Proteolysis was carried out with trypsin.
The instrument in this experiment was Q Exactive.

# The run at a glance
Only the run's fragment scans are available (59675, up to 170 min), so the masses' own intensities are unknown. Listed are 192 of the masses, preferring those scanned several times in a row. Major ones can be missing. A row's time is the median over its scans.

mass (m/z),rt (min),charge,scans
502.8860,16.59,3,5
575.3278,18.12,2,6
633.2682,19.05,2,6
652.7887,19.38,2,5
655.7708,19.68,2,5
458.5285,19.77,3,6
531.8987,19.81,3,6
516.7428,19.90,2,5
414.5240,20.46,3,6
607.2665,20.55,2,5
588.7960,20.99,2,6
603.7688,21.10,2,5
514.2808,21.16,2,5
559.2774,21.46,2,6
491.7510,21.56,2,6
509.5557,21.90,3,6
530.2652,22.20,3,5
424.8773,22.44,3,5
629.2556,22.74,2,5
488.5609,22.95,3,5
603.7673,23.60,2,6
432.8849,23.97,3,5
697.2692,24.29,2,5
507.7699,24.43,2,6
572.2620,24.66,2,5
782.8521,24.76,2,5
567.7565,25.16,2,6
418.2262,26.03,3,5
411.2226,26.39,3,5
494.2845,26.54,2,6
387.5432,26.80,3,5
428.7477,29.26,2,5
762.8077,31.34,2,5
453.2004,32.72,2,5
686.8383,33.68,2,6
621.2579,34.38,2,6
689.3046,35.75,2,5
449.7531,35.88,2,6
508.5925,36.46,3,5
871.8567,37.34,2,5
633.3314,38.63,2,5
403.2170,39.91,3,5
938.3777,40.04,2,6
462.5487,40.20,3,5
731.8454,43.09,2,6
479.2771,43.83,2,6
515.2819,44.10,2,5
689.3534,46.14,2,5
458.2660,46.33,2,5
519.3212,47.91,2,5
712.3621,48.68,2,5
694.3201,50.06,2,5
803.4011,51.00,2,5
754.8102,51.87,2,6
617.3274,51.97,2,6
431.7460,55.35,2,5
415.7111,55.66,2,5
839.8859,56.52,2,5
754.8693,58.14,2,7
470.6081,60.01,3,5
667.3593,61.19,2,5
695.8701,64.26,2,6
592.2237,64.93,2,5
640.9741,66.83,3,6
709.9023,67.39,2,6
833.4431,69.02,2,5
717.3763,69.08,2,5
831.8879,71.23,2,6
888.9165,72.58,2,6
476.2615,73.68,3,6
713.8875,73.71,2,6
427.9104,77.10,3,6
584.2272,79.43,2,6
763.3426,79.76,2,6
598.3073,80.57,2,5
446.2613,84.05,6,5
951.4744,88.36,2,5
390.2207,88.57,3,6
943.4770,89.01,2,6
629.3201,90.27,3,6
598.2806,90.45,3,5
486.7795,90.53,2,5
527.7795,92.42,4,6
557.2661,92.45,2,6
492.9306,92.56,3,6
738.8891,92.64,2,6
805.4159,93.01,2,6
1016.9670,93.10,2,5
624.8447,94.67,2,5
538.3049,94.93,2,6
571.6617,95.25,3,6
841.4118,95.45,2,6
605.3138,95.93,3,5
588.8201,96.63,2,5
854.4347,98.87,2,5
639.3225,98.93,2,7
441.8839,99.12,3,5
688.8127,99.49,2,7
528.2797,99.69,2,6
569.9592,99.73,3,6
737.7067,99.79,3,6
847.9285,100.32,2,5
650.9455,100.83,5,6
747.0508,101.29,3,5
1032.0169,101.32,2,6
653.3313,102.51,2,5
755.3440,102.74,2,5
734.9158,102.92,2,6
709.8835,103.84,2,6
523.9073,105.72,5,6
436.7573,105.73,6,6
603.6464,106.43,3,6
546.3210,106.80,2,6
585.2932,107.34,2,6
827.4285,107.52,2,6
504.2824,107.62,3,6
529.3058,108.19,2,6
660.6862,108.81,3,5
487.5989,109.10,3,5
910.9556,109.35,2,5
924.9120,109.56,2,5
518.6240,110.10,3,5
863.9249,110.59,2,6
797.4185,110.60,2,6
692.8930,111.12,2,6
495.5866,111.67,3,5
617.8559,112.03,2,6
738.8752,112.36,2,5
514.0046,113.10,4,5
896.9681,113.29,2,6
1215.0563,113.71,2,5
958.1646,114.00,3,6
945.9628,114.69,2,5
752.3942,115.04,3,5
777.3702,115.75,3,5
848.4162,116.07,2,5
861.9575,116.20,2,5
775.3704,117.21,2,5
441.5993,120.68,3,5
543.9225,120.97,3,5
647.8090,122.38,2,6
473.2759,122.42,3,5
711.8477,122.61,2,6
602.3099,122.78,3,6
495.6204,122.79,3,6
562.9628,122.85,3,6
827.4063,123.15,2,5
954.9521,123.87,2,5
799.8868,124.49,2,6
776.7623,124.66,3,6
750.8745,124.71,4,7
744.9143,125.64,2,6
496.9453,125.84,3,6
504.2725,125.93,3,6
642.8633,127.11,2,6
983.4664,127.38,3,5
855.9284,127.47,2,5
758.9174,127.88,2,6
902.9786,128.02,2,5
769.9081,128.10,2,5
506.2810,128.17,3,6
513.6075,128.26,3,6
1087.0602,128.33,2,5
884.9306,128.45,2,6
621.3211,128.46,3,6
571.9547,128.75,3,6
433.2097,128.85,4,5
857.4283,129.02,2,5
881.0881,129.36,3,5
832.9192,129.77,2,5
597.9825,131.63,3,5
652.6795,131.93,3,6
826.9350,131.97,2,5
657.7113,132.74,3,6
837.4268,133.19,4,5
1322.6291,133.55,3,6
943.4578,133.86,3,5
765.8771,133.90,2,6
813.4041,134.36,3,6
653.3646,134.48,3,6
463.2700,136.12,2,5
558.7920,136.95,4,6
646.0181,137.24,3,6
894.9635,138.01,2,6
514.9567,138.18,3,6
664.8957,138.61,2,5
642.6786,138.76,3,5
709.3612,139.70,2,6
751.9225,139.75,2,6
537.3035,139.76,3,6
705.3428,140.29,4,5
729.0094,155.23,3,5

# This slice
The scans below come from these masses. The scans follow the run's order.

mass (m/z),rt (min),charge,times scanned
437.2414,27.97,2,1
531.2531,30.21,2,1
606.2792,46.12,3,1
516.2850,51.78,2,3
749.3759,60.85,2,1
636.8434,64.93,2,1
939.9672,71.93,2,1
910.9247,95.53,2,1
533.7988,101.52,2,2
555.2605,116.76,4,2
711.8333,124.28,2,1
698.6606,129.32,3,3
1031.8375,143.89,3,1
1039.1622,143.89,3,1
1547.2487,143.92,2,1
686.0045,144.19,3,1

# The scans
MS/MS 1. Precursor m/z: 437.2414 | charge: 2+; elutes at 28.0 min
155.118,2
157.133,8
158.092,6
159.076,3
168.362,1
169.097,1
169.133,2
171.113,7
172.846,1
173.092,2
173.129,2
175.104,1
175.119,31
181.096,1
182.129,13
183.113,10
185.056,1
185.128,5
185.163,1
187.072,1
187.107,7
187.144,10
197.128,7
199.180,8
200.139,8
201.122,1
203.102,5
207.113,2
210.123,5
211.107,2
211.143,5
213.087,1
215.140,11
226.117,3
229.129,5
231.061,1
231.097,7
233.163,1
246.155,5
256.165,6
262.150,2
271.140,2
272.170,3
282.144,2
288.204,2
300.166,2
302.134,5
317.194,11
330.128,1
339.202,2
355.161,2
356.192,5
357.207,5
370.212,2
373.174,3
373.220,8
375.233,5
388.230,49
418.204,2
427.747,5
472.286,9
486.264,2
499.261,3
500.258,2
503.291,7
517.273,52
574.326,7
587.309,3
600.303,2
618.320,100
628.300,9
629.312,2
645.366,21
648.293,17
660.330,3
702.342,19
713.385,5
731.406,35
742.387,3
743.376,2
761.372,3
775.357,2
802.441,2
Peak identities: 157.133: AL-CO internal; 158.092: y1-NH3; 175.119: y1; 185.128: AL internal; 187.144: LT-CO internal; 197.128: LT-H2O internal; 203.102: TE-CO internal; 213.087: TE-H2O internal; 215.140: LT internal; 229.129: y2-NH3; 231.097: TE internal; 246.155: y2; 256.165: b3; 300.166: y3-NH3; 302.134: TEA internal; 317.194: y3; 339.202: b4-H2O; 373.174: TEAA internal; 388.230: y4; 499.261: y5-H2O; 517.273: y5; 600.303: y6-H2O; 618.320: y6; 731.406: y7; 802.441: y8
Proposed sequence: AALTEAAAR
Reliability: almost certain

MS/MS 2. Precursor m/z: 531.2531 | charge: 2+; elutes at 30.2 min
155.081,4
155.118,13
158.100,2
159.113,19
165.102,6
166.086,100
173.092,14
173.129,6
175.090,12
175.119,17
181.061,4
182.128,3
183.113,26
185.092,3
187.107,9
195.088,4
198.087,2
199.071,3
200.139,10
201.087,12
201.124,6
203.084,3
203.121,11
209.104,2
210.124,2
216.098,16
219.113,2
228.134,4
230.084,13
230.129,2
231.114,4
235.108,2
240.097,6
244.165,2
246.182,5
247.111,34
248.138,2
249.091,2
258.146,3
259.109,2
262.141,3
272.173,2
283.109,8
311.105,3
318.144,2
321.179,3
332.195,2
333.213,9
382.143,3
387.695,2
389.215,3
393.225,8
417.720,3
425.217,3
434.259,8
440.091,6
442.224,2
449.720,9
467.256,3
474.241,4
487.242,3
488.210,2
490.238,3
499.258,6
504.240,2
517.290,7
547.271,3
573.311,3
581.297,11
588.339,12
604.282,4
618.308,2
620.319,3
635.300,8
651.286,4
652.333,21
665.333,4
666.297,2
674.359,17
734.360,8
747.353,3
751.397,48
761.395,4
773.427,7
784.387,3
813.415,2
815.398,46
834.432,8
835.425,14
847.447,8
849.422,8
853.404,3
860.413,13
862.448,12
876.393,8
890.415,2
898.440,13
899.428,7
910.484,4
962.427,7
Peak identities: 183.113: b2-CH4SO; 219.113: a2; 246.182: y2; 247.111: b2; 333.213: y3; 434.259: y4; 499.258: p-CH4SO 2+; 581.297: y5; 588.339: y6-CH4SO; 635.300: y6-NH3; 652.333: y6; 751.397: y7-CH4SO; 815.398: y7; 962.427: y8
Proposed sequence: VM[Oxidation]YAM[Oxidation]TSVK
Reliability: almost certain

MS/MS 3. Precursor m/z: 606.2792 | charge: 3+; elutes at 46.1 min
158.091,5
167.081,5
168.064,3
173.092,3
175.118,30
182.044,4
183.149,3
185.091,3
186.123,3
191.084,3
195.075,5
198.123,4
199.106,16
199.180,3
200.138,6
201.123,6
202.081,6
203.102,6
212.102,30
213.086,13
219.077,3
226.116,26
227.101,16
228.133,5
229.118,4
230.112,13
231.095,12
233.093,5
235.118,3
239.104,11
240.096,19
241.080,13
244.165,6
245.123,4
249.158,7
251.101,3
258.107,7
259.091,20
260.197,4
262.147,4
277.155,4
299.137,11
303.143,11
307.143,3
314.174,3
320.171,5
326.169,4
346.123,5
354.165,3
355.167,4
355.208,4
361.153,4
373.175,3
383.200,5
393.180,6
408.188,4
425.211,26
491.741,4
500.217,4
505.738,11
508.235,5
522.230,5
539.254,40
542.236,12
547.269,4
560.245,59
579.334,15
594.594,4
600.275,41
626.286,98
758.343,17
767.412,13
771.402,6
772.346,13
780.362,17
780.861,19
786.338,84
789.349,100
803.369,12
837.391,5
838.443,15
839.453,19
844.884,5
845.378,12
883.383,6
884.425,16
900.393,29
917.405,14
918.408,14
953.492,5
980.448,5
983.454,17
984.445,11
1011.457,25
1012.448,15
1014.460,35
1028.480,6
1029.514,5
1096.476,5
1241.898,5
Peak identities: no assignments
Proposed sequence: not identified

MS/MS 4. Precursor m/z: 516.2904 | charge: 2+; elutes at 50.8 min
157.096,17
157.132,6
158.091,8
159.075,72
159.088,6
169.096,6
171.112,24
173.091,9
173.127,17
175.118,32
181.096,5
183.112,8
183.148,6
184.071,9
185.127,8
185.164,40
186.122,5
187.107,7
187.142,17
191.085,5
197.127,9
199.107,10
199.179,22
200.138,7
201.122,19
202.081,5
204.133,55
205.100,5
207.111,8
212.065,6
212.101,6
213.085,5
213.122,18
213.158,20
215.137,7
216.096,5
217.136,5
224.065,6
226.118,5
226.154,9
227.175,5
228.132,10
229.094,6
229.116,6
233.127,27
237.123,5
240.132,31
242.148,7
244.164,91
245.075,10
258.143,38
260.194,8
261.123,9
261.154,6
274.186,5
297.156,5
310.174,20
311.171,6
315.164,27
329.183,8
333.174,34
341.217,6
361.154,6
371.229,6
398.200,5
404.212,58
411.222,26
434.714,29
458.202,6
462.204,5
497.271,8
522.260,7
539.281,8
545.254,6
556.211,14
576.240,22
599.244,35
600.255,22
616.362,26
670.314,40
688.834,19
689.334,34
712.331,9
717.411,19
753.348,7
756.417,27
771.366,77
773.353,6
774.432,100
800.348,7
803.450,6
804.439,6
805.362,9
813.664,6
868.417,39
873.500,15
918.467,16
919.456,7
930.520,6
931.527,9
Peak identities: 159.075: b2; 186.122: y2-H2O; 187.107: y2-NH3; 204.133: y2; 240.132: b3-H2O; 258.143: b3; 297.156: b4-H2O; 315.164: b4; 333.174: y3; 371.229: GTVI internal; 398.200: b5-H2O; 404.212: y4; 497.271: b6-H2O; 616.362: y6; 717.411: y7; 756.417: y8-H2O; 774.432: y8; 873.500: y9; 930.520: y10
Proposed sequence: TGVGTVIAEGK
Reliability: almost certain

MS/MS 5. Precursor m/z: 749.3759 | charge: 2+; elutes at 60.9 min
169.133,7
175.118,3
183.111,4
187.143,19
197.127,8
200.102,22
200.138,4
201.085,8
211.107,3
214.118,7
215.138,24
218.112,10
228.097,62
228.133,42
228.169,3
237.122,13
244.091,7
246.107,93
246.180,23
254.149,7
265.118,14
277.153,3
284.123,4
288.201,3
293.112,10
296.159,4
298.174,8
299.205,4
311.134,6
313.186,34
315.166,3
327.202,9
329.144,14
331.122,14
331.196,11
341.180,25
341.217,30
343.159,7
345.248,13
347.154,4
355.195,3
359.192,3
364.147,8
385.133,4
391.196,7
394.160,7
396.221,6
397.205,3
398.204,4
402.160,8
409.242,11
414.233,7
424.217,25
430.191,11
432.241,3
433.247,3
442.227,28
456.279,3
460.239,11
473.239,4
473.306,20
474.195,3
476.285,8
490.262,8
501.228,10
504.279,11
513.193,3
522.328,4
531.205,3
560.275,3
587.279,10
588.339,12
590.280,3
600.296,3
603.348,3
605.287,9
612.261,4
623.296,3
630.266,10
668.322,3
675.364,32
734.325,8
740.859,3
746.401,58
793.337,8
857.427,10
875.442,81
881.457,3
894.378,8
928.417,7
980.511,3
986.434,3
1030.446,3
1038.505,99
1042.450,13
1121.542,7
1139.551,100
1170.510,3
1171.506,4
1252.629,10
Peak identities: 187.143: TL-CO internal; 197.127: TL-H2O internal; 200.138: QV-CO internal; 201.085: EA internal; 215.138: TL internal; 218.112: a3; 228.097: b3-H2O; 228.133: QV internal; 228.169: y2-H2O; 237.122: TY-CO internal; 244.091: DQ internal; 246.107: b3; 246.180: y2; 265.118: TY internal; 293.112: YE internal; 327.202: QVV internal; 331.122: SDQ internal; 331.196: a4; 341.180: b4-H2O; 343.159: DQV internal; 345.248: y3; 359.192: b4; 364.147: YEA internal; 394.160: TYE internal; 402.160: ASDQ internal; 430.191: SDQV internal; 432.241: a5; 442.227: b5-H2O; 456.279: y4-NH3; 460.239: b5; 473.306: y4; 605.287: b6-H2O; 623.296: b6; 675.364: y6; 734.325: b7-H2O; 740.859: p-NH3 2+; 746.401: y7; 857.427: y8-H2O; 875.442: y8; 1038.505: y9; 1121.542: y10-H2O; 1139.551: y10; 1252.629: y11
Proposed sequence: SGTLTYEASDQVVK
Reliability: almost certain

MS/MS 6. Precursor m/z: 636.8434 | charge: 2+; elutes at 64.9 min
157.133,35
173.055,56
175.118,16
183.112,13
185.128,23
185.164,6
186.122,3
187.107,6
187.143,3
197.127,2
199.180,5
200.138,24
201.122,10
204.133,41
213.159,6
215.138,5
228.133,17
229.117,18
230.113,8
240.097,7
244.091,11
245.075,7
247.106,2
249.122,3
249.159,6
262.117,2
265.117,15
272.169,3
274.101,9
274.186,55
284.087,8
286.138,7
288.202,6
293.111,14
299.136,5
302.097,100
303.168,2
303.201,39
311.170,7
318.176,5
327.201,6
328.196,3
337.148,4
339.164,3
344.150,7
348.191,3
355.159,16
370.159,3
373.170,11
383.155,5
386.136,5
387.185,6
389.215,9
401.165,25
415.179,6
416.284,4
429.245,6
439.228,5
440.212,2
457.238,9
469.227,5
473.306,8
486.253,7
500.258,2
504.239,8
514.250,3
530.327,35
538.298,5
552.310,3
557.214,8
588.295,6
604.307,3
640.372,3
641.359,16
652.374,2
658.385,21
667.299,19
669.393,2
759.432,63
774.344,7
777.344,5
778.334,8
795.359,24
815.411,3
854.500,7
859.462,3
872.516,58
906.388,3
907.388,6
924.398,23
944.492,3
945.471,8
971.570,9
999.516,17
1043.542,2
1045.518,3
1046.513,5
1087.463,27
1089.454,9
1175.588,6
Peak identities: 173.055: b2; 185.164: VL-CO internal; 186.122: y2-H2O; 187.107: y2-NH3; 187.143: LT-CO internal; 197.127: LT-H2O internal; 201.122: EV-CO internal; 204.133: y2; 213.159: VL internal; 215.138: LT internal; 228.133: GGL internal; 229.117: EV internal; 230.113: TQ internal; 245.075: DE internal; 274.101: a3; 284.087: b3-H2O; 302.097: b3; 303.201: y3; 327.201: GGLV internal; 373.170: a4; 383.155: b4-H2O; 401.165: b4; 416.284: y4; 473.306: y5; 486.253: a5; 514.250: b5; 530.327: y6; 641.359: y7-NH3; 658.385: y7; 759.432: y8; 854.500: y9-H2O; 872.516: y9
Proposed sequence: GDEVLTQGGLVGK
Reliability: about even
Lower-ranked matches: GDEVLTQGGIVGK (about even)
These differ only by I and L, which have the same mass.

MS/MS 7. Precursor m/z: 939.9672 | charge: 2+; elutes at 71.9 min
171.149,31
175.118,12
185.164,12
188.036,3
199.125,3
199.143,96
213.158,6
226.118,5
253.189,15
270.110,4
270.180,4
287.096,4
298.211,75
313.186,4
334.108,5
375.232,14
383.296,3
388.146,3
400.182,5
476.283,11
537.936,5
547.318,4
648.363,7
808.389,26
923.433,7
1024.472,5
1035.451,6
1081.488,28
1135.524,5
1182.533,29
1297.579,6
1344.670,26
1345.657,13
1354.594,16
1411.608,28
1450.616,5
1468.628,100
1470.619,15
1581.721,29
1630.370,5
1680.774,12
Peak identities: 171.149: a2; 185.164: VI-CO internal; 199.143: b2; 213.158: VI internal; 270.180: VIG internal; 287.096: GGGD internal; 298.211: b3; 375.232: y3; 476.283: y4; 547.318: y5; 648.363: y6; 808.389: y7; 923.433: y8; 1024.472: y9; 1081.488: y10; 1182.533: y11; 1297.579: y12; 1354.594: y13; 1411.608: y14; 1450.616: y15-H2O; 1468.628: y15; 1581.721: y16; 1680.774: y17
Proposed sequence: VVVIGGGDTGTDC[Carbamidomethyl]TATSVR[Methyl]
Reliability: about even

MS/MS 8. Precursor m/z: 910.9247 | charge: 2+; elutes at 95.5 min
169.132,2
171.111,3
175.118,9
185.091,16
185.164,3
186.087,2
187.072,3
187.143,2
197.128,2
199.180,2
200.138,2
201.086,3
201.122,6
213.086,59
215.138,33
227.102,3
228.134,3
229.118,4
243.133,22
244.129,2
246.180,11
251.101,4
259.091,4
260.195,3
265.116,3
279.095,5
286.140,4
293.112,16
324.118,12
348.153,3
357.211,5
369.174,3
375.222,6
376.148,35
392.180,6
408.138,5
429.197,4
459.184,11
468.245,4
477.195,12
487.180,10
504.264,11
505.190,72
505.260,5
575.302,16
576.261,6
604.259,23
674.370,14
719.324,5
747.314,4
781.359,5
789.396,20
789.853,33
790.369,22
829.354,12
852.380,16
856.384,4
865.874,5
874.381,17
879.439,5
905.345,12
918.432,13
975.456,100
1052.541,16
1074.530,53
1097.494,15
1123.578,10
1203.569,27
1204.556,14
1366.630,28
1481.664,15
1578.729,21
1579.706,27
Peak identities: 171.111: VA internal; 185.091: PD-CO internal; 187.072: GE internal; 201.086: AE internal; 201.122: EV-CO internal; 213.086: PD internal; 215.138: a2; 227.102: EP internal; 229.118: EV internal; 243.133: b2; 246.180: y2; 251.101: DY-CO internal; 259.091: EE internal; 265.116: YE-CO internal; 279.095: DY internal; 286.140: EVG internal; 293.112: YE internal; 357.211: y3-H2O; 375.222: y3; 376.148: PDY internal; 392.180: YEV internal; 408.138: DYE internal; 429.197: VAEE internal; 504.264: y4; 505.190: EPDY internal; 575.302: y5; 604.259: PDYEV internal; 674.370: y6; 719.324: a6; 747.314: b6; 789.396: y7; 789.853: y14 2+; 918.432: y8; 975.456: y9; 1074.530: y10; 1203.569: y11; 1366.630: y12; 1481.664: y13
Proposed sequence: IEPDYEVGEDVAEEVK
Reliability: almost certain

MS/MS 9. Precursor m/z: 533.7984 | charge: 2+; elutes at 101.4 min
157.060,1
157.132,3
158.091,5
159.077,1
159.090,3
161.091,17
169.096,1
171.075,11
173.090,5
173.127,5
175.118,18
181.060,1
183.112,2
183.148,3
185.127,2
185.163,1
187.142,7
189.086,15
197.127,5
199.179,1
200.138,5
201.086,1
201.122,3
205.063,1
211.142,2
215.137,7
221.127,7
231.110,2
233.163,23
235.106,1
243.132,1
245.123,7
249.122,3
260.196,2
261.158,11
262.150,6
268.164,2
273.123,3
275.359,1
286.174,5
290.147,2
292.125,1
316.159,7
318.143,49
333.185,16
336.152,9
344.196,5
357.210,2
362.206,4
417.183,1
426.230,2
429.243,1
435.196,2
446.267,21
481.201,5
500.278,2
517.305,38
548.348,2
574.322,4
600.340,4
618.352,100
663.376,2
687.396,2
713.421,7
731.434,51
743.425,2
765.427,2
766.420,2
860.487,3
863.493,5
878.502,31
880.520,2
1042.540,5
Peak identities: 157.132: AL-CO internal; 158.091: y1-NH3; 159.077: AS internal; 161.091: a2; 171.075: b2-H2O; 173.090: TA internal; 175.118: y1; 185.127: AL internal; 187.142: LT-CO internal; 189.086: b2; 197.127: LT-H2O internal; 215.137: LT internal; 221.127: TF-CO internal; 231.110: TF-H2O internal; 233.163: FL-CO internal; 245.123: y2-NH3; 249.122: TF internal; 261.158: FL internal; 262.150: y2; 268.164: LTA-H2O internal; 286.174: LTA internal; 316.159: y3-NH3; 318.143: b3-H2O; 333.185: y3; 336.152: b3; 344.196: TFL-H2O internal; 357.210: TALA internal; 362.206: TFL internal; 429.243: y4-NH3; 446.267: y4; 500.278: y5-NH3; 517.305: y5; 600.340: y6-H2O; 618.352: y6; 713.421: y7-H2O; 731.434: y7; 860.487: y8-H2O; 878.502: y8
Proposed sequence: STFLTALASR
Reliability: almost certain

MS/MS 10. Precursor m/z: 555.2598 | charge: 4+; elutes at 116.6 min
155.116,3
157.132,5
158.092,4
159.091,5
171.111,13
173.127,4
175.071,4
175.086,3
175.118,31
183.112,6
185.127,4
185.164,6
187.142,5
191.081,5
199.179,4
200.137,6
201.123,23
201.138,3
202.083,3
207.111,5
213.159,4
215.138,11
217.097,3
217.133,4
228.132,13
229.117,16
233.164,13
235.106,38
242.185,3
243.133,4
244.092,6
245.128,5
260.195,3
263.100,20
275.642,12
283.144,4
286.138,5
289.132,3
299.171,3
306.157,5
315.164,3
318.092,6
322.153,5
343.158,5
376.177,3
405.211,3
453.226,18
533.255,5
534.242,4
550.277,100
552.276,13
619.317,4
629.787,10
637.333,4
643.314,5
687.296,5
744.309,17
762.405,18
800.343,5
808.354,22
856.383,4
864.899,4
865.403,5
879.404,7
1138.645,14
Peak identities: 158.092: y1-NH3; 171.111: GL internal; 175.118: y1; 200.137: a3; 201.123: LD-CO internal; 217.133: PF-CO internal; 228.132: b3; 229.117: LD internal; 235.106: DF-CO internal; 242.185: LK internal; 244.092: EN internal; 245.128: PF internal; 263.100: DF internal; 275.642: y4 2+; 286.138: GLD internal; 289.132: y2-NH3; 306.157: y2; 315.164: a4; 343.158: b4; 453.226: y3; 533.255: y4-NH3; 550.277: y4; 744.309: y12 2+; 808.354: y13 2+; 856.383: y14-NH3 2+; 864.899: y14 2+; 865.403: y14 2+ iso1; 879.404: y7
Proposed sequence: GGLDFLKDDENINSQPFMR, carrying a sodium ion in place of a proton (+21.982 Da) at an undetermined site
Reliability: highly likely

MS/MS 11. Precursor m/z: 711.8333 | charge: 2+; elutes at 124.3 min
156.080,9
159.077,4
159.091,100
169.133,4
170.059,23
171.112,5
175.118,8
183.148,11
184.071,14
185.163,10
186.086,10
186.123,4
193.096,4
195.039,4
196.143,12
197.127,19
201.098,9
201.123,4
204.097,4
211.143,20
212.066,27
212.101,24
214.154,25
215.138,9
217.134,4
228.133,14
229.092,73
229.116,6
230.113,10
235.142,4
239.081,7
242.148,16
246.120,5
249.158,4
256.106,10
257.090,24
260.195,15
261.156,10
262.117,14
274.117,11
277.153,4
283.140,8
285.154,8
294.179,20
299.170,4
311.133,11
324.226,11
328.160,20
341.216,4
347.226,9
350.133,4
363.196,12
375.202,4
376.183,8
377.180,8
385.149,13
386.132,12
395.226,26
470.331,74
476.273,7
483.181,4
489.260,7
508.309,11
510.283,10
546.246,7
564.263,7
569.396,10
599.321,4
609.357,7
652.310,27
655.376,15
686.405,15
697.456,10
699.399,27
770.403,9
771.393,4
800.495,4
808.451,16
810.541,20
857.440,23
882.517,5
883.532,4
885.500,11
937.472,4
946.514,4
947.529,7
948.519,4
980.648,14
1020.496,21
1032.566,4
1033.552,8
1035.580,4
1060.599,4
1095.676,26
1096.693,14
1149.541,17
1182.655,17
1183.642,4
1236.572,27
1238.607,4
Peak identities: 159.091: imm(W); 246.120: a2; 256.106: b2-H2O; 274.117: b2; 277.153: y2-NH3; 294.179: y2; 350.133: SDF internal; 376.183: DFL internal; 385.149: b3-H2O; 395.226: y3; 508.309: y4; 655.376: y5; 770.403: y6; 857.440: y7; 1020.496: y8; 1149.541: y9; 1236.572: y10
Proposed sequence: WSEYSDFLTFK
Reliability: almost certain

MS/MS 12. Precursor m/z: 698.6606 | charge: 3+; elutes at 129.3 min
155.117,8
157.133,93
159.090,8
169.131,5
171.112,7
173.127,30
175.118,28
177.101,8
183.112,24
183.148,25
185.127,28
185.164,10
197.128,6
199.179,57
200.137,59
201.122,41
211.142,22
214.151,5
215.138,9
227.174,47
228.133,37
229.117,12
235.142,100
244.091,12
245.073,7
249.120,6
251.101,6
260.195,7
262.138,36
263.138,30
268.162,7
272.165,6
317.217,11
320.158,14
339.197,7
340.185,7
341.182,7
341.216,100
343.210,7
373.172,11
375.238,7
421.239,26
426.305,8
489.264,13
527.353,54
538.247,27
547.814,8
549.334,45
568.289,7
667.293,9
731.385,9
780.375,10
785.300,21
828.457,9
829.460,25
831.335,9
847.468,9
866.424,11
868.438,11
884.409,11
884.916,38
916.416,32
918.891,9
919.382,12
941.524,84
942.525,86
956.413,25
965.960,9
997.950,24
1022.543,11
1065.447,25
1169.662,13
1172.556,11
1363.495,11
Peak identities: 235.142: a2; 262.138: y2; 263.138: b2; 320.158: b3; 373.172: y3-H2O; 538.247: y4; 667.293: y5; 780.375: y6; 916.416: y16 2+; 997.950: y17 2+
Proposed sequence: VYGLDQVM[Oxidation]AGELLEFEDK with a sodium ion in place of a proton (+21.982 Da); the site is not settled
Reliability: about even

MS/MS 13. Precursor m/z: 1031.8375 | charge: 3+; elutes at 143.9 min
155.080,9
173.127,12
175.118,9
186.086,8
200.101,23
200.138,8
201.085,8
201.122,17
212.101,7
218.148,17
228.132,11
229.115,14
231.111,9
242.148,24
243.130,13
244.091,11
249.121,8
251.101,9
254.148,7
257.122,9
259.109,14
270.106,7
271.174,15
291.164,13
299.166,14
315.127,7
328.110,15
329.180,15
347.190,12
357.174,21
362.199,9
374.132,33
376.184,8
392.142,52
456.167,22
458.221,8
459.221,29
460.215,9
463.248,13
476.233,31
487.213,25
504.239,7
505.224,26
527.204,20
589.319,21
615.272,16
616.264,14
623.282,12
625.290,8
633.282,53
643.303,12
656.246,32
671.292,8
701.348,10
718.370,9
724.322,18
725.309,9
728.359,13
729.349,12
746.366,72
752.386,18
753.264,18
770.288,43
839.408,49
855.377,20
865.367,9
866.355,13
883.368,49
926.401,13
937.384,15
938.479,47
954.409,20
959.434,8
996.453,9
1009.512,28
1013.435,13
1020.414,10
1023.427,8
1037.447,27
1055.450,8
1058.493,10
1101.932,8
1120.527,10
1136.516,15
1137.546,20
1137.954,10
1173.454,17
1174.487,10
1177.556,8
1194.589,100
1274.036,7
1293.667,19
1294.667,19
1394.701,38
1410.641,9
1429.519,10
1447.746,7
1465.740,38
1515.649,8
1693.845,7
Peak identities: 186.086: GQ internal; 200.101: QA internal; 200.138: y2-H2O; 201.085: AE internal; 201.122: y2-NH3; 218.148: y2; 228.132: NI internal; 229.115: DI internal; 242.148: IQ internal; 243.130: IE internal; 244.091: DQ internal; 249.121: a2; 251.101: SY internal; 257.122: GQA internal; 259.109: b2-H2O; 315.127: DQA internal; 328.110: PDD internal; 329.180: y3-H2O; 347.190: y3; 357.174: DIQ internal; 374.132: b3-H2O; 376.184: FDI internal; 392.142: b3; 456.167: PDDQ internal; 458.221: y4-H2O; 463.248: VSYI internal; 476.233: y4; 487.213: b4-H2O; 504.239: FDIQ internal; 505.224: b4; 527.204: PDDQA internal; 589.319: y5; 615.272: b5-H2O; 633.282: b5; 656.246: PDDQAE internal; 718.370: a6; 728.359: b6-H2O; 746.366: b6; 839.408: y7; 938.479: y8; 1009.512: y9; 1055.450: b9-H2O; 1177.556: y11-NH3; 1194.589: y11; 1293.667: y12; 1294.667: y12 iso1; 1394.701: y13; 1465.740: y14; 1515.649: b13
Proposed sequence: EFDIQIPDDQAENIATVGQAVSYIEEAK
Reliability: almost certain

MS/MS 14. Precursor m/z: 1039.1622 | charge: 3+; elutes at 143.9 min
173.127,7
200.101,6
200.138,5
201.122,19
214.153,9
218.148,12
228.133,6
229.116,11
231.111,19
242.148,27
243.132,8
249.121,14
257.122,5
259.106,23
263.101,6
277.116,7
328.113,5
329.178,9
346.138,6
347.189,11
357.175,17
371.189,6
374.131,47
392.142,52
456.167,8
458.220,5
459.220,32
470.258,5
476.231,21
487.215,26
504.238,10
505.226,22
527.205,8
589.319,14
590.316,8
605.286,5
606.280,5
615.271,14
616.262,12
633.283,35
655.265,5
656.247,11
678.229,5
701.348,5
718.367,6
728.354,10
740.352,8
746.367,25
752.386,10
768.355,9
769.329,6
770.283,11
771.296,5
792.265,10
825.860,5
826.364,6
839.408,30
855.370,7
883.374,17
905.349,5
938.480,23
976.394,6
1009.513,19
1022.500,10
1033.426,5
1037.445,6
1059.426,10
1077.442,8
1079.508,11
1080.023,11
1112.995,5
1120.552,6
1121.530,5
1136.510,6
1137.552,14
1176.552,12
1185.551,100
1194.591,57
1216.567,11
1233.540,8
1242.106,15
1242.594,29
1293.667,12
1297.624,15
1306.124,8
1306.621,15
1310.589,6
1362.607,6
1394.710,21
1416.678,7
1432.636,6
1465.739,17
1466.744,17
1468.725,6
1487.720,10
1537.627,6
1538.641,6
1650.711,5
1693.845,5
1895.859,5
Relative to scan 13, the neutral mass is about 21.97 Da heavier. Shared peaks include scan 13's y5, y7, y8, y9, y11, y12, y13 and y14. Moved by the same mass: that scan's b13 to 1537.627.
Peak identities: 200.101: QA internal; 200.138: y2-H2O; 201.122: y2-NH3; 214.153: IQ-CO internal; 218.148: y2; 228.133: NI internal; 229.116: DI internal; 242.148: IQ internal; 243.132: IE internal; 249.121: a2; 257.122: GQA internal; 259.106: b2-H2O; 263.101: FD internal; 277.116: b2; 328.113: PDD internal; 329.178: y3-H2O; 347.189: y3; 357.175: DIQ internal; 374.131: b3-H2O; 392.142: b3; 456.167: PDDQ internal; 458.220: y4-H2O; 470.258: DIQI internal; 476.231: y4; 487.215: b4-H2O; 504.238: FDIQ internal; 505.226: b4; 527.205: PDDQA internal; 589.319: y5; 605.286: a5; 615.271: b5-H2O; 616.262: b5-NH3; 633.283: b5; 678.229: PDDQAE[Cation:Na] internal; 718.367: a6; 728.354: b6-H2O; 746.367: b6; 839.408: y7; 938.480: y8; 1009.513: y9; 1079.508: y20 2+; 1120.552: y10-NH3; 1176.552: y22-H2O 2+; 1185.551: y22 2+; 1194.591: y11; 1293.667: y12; 1306.124: y24 2+; 1306.621: y24 2+ iso1; 1394.710: y13; 1465.739: y14; 1466.744: y14 iso1; 1537.627: b13; 1538.641: b13 iso1; 1650.711: b14
Proposed sequence: EFDIQIPDDQAENIATVGQAVSYIEEAK plus a sodium ion in place of a proton (+21.982 Da), site not determined
Reliability: highly likely

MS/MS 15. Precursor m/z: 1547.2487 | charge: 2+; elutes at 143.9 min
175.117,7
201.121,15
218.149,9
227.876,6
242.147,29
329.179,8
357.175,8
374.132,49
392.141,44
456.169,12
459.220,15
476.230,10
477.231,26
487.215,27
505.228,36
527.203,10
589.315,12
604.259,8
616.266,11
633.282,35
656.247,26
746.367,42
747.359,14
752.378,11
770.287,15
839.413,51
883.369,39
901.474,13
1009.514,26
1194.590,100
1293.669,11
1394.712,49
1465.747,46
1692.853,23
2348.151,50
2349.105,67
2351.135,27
The same neutral mass as scan 13, in a different charge state and at about the same time. The peaks in common include scan 13's y4, y5, y7, y9, y11, y12, y13 and y14.
Peak identities: 201.121: y2-NH3; 218.149: y2; 242.147: IQ internal; 329.179: y3-H2O; 357.175: DIQ internal; 374.132: b3-H2O; 392.141: b3; 456.169: PDDQ internal; 476.230: y4; 477.231: a4; 487.215: b4-H2O; 505.228: b4; 527.203: PDDQA internal; 589.315: y5; 616.266: b5-NH3; 633.282: b5; 656.247: PDDQAE internal; 746.367: b6; 752.378: y6; 839.413: y7; 1009.514: y9; 1194.590: y11; 1293.669: y12; 1394.712: y13; 1465.747: y14; 1692.853: y16; 2348.151: y22
Proposed sequence: EFDIQIPDDQAENIATVGQAVSYIEEAK
Reliability: almost certain

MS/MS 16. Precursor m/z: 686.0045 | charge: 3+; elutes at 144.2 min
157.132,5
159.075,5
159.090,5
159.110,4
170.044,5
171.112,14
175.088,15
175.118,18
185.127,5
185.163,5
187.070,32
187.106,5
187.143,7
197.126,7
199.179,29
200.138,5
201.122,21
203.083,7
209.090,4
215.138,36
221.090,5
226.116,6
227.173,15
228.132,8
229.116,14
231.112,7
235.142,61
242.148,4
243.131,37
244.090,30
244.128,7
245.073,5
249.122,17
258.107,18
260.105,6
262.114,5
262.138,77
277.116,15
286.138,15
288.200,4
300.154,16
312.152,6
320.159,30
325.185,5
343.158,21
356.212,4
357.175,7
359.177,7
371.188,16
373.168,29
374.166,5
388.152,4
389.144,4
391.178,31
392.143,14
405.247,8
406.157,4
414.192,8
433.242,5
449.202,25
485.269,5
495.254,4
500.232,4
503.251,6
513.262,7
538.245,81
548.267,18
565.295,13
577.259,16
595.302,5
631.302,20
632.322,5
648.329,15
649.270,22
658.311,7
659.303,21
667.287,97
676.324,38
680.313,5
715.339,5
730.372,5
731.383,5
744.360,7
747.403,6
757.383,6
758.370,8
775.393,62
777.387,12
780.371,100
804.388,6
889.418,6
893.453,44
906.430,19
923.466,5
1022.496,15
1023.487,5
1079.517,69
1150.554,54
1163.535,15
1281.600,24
Peak identities: 159.075: GE-CO internal; 171.112: GL internal; 175.088: MA-CO internal; 187.070: GE internal; 199.179: LL-CO internal; 200.138: QV-CO internal; 201.122: LD-CO internal; 203.083: MA internal; 215.138: EL-CO internal; 221.090: YG internal; 227.173: LL internal; 228.132: QV internal; 229.116: LD internal; 231.112: VM internal; 235.142: a2; 243.131: EL internal; 244.090: DQ internal; 244.128: y2-H2O; 245.073: ED internal; 249.122: EF-CO internal; 258.107: AGE internal; 260.105: MAG internal; 262.138: y2; 277.116: EF internal; 286.138: GLD internal; 300.154: GEL internal; 320.159: b3; 343.158: DQV internal; 356.212: ELL internal; 357.175: LDQ internal; 371.188: AGEL internal; 373.168: y3-H2O; 389.144: MAGE internal; 391.178: y3; 392.143: FED internal; 405.247: a4; 406.157: EFE internal; 414.192: GLDQ internal; 433.242: b4; 449.202: YGLD internal; 538.245: y4; 548.267: b5; 648.329: a6; 658.311: b6-H2O; 659.303: b6-NH3; 667.287: y5; 676.324: b6; 757.383: b7-H2O; 758.370: b7-NH3; 775.393: b7; 780.371: y6; 893.453: y7; 906.430: b8; 1022.496: y8; 1079.517: y9; 1150.554: y10; 1163.535: b11; 1281.600: y11
Proposed sequence: VYGLDQVMAGELLEFEDK
Reliability: almost certain

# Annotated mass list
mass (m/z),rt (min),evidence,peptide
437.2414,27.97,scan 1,AALTEAAAR
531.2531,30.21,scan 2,VM[Oxidation]YAM[Oxidation]TSVK
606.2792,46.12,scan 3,unassigned
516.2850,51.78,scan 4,TGVGTVIAEGK
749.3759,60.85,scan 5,SGTLTYEASDQVVK
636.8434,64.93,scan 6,GDEVLTQGGLVGK (I or L uncertain)
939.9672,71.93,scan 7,VVVIGGGDTGTDC[Carbamidomethyl]TATSVR[Methyl] (only a guess)
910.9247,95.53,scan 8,IEPDYEVGEDVAEEVK
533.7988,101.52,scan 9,STFLTALASR
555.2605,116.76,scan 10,GGLDFLKDDENINSQPFMR + a sodium ion in place of a proton (+21.982 Da) (site open)
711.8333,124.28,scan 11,WSEYSDFLTFK
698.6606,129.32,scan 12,"VYGLDQVM[Oxidation]AGELLEFEDK and a sodium ion in place of a proton (+21.982 Da), position not fixed by the fragments (only a guess)"
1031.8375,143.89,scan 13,EFDIQIPDDQAENIATVGQAVSYIEEAK
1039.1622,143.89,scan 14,"EFDIQIPDDQAENIATVGQAVSYIEEAK plus a sodium ion in place of a proton (+21.982 Da), site not determined"
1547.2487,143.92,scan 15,EFDIQIPDDQAENIATVGQAVSYIEEAK
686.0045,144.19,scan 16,VYGLDQVMAGELLEFEDK